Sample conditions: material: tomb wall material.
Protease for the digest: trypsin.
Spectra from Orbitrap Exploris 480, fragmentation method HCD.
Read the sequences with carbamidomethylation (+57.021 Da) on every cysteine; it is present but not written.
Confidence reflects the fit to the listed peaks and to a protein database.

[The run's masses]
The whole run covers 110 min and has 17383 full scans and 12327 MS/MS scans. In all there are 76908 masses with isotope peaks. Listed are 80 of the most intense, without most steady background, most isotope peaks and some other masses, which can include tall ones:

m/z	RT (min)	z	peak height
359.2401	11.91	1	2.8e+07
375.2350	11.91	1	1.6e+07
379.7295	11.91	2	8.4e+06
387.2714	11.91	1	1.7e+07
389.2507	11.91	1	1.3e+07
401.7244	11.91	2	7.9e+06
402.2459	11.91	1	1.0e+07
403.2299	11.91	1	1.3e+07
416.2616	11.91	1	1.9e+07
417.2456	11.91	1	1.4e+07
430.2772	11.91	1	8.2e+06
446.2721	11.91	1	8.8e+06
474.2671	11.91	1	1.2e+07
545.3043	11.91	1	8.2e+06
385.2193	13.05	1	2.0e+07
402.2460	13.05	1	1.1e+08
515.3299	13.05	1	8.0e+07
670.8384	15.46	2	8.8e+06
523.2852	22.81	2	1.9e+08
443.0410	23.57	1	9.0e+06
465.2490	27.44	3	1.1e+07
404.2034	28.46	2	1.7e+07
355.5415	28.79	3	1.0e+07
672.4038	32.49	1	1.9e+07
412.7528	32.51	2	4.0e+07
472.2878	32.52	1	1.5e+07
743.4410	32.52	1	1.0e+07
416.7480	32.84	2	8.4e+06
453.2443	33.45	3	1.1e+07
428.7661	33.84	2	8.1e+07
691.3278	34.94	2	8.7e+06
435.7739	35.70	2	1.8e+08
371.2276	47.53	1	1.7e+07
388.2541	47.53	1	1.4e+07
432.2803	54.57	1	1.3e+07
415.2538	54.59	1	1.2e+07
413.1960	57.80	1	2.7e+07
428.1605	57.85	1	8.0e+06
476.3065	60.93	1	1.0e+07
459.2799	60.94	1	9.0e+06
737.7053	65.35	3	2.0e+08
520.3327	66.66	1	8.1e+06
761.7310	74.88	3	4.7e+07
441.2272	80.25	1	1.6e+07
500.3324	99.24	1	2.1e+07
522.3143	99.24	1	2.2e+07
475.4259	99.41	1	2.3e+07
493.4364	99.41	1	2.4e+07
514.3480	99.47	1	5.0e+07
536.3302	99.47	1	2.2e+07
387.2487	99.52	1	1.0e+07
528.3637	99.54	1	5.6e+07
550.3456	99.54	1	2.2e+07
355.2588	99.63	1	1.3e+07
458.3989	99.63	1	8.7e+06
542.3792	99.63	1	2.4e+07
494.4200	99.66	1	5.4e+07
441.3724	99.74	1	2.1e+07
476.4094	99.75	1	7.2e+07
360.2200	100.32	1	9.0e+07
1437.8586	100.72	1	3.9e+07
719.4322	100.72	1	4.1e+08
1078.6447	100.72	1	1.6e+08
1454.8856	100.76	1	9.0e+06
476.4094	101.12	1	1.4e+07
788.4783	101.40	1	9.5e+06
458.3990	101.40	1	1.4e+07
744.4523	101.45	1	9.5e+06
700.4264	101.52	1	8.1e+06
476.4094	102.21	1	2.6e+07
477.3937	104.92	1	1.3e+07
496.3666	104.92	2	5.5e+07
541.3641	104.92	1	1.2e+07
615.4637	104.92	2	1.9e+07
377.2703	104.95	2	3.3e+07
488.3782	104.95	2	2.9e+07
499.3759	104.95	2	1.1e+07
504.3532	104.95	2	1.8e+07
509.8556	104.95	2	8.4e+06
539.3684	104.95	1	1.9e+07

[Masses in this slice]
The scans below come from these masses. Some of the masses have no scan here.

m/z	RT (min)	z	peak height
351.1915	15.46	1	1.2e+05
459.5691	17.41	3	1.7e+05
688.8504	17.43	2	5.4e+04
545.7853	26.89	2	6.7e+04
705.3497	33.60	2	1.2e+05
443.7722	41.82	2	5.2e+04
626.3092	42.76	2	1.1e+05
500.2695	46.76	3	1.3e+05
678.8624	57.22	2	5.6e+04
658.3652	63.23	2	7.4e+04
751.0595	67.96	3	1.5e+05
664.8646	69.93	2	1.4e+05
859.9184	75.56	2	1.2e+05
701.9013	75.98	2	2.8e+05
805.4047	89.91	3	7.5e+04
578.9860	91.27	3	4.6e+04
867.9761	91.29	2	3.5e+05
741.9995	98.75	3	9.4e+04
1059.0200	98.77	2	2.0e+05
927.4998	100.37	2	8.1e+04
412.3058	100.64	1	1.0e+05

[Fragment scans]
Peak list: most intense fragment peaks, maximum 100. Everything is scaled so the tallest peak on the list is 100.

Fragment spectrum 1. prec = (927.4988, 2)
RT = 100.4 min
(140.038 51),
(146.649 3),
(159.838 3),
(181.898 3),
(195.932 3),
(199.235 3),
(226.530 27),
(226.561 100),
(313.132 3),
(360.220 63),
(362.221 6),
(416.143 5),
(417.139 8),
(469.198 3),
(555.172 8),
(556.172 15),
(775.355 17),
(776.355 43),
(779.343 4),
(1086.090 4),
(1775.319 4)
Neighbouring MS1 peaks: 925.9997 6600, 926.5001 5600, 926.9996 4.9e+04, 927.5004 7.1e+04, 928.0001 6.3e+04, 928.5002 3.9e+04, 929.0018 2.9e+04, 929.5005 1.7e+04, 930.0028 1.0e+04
Best match: VCRM[Oxidation]RGIPIFTFVNK
How sure: 60%
Interpreted peaks:
y3+	360.220
b6+	776.355

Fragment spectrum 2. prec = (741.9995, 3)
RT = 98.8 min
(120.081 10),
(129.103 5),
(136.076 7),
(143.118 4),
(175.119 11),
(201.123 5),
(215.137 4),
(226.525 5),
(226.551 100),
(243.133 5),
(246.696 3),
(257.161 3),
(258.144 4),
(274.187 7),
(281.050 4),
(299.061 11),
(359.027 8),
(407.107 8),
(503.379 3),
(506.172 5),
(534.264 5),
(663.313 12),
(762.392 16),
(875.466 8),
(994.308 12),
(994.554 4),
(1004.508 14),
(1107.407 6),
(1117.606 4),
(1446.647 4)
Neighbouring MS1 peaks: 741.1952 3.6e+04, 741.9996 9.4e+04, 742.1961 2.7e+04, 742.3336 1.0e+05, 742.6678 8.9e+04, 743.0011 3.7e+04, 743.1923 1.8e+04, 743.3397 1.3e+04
Best match: CDMVDDEELIELVEMEVR
How sure: 99%
Interpreted peaks:
y6+	762.392
y8+	1004.508
b8+	994.308
y5+	663.313
y1+	175.119
y7+	875.466
b3+	407.107
y2+	274.187
b9+	1107.407
b4+	506.172
y4+	534.264
y9+	1117.606
y2-NH3+	257.161

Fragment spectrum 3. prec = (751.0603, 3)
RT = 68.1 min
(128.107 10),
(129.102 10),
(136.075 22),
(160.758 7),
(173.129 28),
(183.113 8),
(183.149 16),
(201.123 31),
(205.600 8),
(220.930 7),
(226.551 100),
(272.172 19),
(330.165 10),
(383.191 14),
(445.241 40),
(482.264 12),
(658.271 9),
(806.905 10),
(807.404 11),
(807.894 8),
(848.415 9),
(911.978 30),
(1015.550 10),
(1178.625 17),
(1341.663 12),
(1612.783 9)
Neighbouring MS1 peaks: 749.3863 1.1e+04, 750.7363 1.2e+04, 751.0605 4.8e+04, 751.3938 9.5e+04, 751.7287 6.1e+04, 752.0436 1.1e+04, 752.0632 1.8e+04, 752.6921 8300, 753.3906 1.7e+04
Best match: VTLDPLGDVYYSNIQKPSNK
How sure: 90%
Interpreted peaks:
y4+	445.241
b2+	201.123
y16++	911.978
a2+	173.129
immonium Y	136.075
y10+	1178.625
int. DPLG	383.191
int. PLGDV	482.264
y11+	1341.663
y14++ isotope	807.404
y1-H2O+	129.102
y9+	1015.550
y14++	806.905
int. TLD	330.165
y14+	1612.783
b2-H2O+	183.113

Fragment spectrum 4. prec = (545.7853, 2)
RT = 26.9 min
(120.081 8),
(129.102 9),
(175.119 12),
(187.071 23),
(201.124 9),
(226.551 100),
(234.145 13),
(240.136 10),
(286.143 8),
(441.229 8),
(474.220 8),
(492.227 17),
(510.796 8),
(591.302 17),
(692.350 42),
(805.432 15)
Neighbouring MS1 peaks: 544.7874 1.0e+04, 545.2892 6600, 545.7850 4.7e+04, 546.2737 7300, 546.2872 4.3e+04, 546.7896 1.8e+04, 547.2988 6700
Best match: EGVITVED[Methyl]SK
How sure: 55%
Could also be: EGVITVE[Methyl]DSK (prob. 35%)
Interpreted peaks (top candidate):
y6+	692.350
b2+	187.071
y4+	492.227
y5+	591.302
y7+	805.432
y2+	234.145
y1-H2O+	129.102
int. TV	201.124
b3+	286.143
y4-H2O+	474.220

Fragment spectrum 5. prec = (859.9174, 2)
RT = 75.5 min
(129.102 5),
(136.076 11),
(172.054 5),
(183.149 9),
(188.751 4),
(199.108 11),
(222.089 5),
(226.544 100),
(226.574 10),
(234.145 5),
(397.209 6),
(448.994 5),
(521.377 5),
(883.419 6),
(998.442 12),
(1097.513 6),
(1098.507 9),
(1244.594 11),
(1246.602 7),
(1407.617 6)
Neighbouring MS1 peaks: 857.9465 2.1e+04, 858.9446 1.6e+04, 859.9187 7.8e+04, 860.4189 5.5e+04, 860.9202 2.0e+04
Best match: LPTYFVDGNLSDYSK
How sure: 99%
Interpreted peaks:
y9+	998.442
y11+	1244.594
immonium Y	136.076
a2+	183.149
y8+	883.419
y10+	1097.513
y3+	397.209
y2+	234.145
y1-H2O+	129.102

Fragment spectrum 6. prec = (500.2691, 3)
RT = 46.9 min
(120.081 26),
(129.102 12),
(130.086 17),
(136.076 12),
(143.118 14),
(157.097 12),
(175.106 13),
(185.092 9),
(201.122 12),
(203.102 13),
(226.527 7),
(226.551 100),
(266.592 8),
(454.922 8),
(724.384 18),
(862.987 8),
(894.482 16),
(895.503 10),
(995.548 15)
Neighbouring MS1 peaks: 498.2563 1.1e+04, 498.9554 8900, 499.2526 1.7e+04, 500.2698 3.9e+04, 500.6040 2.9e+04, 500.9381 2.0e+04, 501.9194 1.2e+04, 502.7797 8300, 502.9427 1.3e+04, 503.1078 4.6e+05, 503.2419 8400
Best match: TTTTVTGIE[Methyl]MFRK
How sure: 25%
Could also be: TTTTVTGIEMFR[Methyl]K (prob. 15%)
Interpreted peaks (top candidate):
immonium F	120.081
y5+	724.384
y1-NH3+	130.086
y7+	894.482
y8+	995.548
a2+	175.106
b2+	203.102
y1-H2O+	129.102
b2-H2O+	185.092

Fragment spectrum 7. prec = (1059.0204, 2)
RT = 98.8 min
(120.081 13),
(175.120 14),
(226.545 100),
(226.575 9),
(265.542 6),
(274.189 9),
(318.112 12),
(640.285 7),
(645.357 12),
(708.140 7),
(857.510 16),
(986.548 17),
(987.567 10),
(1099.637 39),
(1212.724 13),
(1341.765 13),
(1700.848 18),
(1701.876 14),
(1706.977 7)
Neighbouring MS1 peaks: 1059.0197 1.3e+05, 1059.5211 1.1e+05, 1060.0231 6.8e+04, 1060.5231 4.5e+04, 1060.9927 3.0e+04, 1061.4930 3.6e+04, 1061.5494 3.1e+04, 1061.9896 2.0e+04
Best match: ADMVDDEEILELVELEVR
How sure: 99%
Interpreted peaks:
y9+	1099.637
y14+	1700.848
y8+	986.548
y7+	857.510
y1+	175.120
y11+	1341.765
y10+	1212.724
y5+	645.357
b3+	318.112
y2+	274.189

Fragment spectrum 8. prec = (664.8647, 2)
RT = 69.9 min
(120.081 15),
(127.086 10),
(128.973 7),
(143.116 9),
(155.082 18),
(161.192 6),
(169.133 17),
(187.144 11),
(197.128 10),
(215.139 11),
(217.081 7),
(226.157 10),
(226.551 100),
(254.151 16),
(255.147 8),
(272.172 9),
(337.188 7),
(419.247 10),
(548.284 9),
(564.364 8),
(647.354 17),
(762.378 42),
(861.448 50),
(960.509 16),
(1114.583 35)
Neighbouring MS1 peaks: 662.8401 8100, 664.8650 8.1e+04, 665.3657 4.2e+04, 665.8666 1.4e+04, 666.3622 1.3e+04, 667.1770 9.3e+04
Best match: ITGPVVDVEFPR
How sure: 99%
Interpreted peaks:
y7+	861.448
y6+	762.378
y10+	1114.583
int. GP	155.082
y5+	647.354
b3-H2O+	254.151
y8+	960.509
immonium F	120.081
a2+	187.144
b2+	215.139
y3+	419.247
int. GP-CO	127.086
b2-H2O+	197.128
y4+	548.284
y2+	272.172
y2-NH3+	255.147

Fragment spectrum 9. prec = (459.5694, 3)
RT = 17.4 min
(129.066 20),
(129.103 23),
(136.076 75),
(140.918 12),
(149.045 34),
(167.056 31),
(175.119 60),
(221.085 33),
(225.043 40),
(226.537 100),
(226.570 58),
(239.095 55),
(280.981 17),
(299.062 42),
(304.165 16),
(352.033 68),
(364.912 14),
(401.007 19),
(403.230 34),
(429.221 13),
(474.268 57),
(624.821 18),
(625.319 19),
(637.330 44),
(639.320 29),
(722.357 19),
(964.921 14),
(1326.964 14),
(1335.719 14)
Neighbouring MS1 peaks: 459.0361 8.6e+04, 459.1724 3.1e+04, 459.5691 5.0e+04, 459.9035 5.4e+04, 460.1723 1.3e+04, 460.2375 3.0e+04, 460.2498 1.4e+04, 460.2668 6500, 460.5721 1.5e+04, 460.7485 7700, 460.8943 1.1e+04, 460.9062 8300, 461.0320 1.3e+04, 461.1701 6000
Best match: GAGRPEATYAVER
How sure: 99%
Interpreted peaks:
immonium Y	136.076
y1+	175.119
y4+	474.268
y5+	637.330
y3+	403.230
b7+	639.320
b2+	129.066
b8-H2O+	722.357
y11++ isotope	625.319
y11++	624.821
y2+	304.165

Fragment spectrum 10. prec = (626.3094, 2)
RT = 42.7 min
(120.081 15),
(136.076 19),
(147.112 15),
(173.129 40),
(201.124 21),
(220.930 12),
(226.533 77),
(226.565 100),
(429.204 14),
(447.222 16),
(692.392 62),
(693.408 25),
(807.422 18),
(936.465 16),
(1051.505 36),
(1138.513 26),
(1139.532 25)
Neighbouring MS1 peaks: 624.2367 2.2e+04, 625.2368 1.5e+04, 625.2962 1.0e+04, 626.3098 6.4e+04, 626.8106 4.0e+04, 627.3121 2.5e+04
Best match: LSDEDPTFTVK
How sure: 99%
Interpreted peaks:
y6+	692.392
a2+	173.129
y9+	1051.505
y10+	1138.513
b2+	201.124
y7+	807.422
int. PTFT	447.222
y8+	936.465
immonium F	120.081
y1+	147.112

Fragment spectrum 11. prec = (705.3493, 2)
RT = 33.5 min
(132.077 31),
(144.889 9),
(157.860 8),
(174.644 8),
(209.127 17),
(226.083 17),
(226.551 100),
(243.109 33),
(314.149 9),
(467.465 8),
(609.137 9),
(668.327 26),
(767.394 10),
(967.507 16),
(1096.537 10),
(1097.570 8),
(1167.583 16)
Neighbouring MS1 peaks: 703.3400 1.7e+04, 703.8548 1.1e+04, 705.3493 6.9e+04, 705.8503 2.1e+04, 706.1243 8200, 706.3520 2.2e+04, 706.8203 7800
Best match: NQAESLVYQTEK
How sure: 90%
Interpreted peaks:
b2+	243.109
y5+	668.327
b2-NH3+	226.083
y8+	967.507
y10+	1167.583
y6+	767.394
y9+	1096.537
b3+	314.149

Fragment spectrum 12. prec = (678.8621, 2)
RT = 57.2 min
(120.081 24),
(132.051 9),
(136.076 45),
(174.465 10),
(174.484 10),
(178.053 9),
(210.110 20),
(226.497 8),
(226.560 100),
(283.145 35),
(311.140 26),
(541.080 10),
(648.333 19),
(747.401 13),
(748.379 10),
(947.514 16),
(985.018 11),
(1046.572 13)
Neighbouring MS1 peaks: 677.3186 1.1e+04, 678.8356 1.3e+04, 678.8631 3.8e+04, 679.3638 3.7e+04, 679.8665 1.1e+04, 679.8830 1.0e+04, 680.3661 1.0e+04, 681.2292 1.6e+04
Best match: YFVSLVTGQQSK
How sure: 90%
Interpreted peaks:
immonium Y	136.076
a2+	283.145
b2+	311.140
immonium F	120.081
y6+	648.333
y9+	947.514
y7+	747.401

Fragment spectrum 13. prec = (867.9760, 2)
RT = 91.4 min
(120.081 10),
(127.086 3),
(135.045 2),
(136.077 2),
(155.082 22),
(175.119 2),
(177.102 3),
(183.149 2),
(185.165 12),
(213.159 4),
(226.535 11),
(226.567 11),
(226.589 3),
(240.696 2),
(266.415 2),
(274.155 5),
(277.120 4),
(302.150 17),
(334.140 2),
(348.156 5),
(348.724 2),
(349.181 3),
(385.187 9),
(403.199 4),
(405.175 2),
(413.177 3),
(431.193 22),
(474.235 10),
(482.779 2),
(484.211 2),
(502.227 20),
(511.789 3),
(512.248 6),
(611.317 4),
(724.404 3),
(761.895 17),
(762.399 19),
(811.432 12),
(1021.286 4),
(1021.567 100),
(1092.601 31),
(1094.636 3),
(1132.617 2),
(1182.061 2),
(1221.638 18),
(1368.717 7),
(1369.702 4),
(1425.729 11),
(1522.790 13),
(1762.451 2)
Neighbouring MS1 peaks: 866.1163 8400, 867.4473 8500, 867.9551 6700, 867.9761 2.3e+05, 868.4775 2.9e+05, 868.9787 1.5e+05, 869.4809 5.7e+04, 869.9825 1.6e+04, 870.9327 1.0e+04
Best match: LVPGFEAPISLVYSSR
How sure: 99%
Interpreted peaks:
y9+	1021.567
y10+	1092.601
int. PGFE	431.193
int. PG	155.082
int. PGFEA	502.227
y14++ isotope	762.399
y11+	1221.638
y14++	761.895
int. PGF	302.150
y14+	1522.790
b8+	811.432
a2+	185.165
y13+	1425.729
immonium F	120.081
y12+	1368.717
y4+	512.248
int. FEA	348.156
b2+	213.159
int. FE	277.120
y5+	611.317
y3+	349.181
int. PG-CO	127.086
y6+	724.404
y1+	175.119
int. GFE	334.140
int. GFEA	405.175
immonium Y	136.077

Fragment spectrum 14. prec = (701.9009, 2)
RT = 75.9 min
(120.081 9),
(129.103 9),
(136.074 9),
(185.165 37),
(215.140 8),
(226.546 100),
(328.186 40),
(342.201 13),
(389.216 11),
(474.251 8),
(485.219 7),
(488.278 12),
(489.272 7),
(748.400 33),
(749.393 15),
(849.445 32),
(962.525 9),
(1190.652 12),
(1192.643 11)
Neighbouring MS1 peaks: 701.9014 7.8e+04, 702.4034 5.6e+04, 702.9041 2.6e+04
Best match: VIDLLTPYVQGGK
How sure: 99%
Interpreted peaks:
b3+	328.186
a2+	185.165
y7+	748.400
y8+	849.445
int. IDL	342.201
y5+	488.278
y11+	1190.652
y4+	389.216
immonium Y	136.074
y9+	962.525
y1-H2O+	129.103
int. LT	215.140

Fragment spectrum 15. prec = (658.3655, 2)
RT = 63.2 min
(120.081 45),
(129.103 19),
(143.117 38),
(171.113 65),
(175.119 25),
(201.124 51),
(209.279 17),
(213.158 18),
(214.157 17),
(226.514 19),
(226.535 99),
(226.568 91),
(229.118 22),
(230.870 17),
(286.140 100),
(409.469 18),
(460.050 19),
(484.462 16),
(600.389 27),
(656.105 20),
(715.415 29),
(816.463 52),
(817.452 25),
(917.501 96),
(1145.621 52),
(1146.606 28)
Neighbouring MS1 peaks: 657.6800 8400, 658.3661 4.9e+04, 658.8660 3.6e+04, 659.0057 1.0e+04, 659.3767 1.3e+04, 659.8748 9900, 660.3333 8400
Best match: AVDITTDLNVVR
How sure: 99%
Interpreted peaks:
b3+	286.140
y8+	917.501
b2+	171.113
y7+	816.463
y10+	1145.621
int. DI-CO	201.124
a2+	143.117
y6+	715.415
y5+	600.389
y1+	175.119
int. DI	229.118

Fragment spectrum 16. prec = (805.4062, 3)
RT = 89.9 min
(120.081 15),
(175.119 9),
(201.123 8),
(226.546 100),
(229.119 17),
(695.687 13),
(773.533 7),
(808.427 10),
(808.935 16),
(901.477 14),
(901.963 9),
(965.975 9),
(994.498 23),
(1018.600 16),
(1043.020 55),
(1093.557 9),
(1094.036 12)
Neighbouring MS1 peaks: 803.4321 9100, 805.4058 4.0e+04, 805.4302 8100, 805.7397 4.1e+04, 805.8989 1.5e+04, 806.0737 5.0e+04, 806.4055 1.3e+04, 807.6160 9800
Best match: IDTPGEADYYRN[Deamidated]GGILQYVLR
How sure: 85%
Interpreted peaks:
y18++	1043.020
y17++	994.498
b2+	229.119
y13++ isotope	808.935
y9+	1018.600
y15++	901.477
y18+++	695.687
y13++	808.427
y19++	1093.557
y16++	965.975
y1+	175.119
a2+	201.123

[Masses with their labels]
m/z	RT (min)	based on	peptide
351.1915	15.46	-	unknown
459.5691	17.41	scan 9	GAGRPEATYAVER
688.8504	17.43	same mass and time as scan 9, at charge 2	GAGRPEATYAVER
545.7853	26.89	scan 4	EGVITVED[Methyl]SK (site uncertain)
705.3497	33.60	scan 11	NQAESLVYQTEK
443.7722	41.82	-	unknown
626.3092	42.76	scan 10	LSDEDPTFTVK
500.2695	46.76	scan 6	TTTTVTGIE[Methyl]MFRK (only a guess)
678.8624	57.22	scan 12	YFVSLVTGQQSK
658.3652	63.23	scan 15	AVDITTDLNVVR
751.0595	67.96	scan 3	VTLDPLGDVYYSNIQKPSNK
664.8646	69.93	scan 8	ITGPVVDVEFPR
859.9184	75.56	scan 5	LPTYFVDGNLSDYSK
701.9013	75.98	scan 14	VIDLLTPYVQGGK
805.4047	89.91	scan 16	IDTPGEADYYRN[Deamidated]GGILQYVLR
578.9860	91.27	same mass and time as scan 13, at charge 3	LVPGFEAPISLVYSSR
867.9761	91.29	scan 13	LVPGFEAPISLVYSSR
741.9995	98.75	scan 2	CDMVDDEELIELVEMEVR
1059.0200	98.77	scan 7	ADMVDDEEILELVELEVR
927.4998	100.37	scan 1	VCRM[Oxidation]RGIPIFTFVNK (uncertain)
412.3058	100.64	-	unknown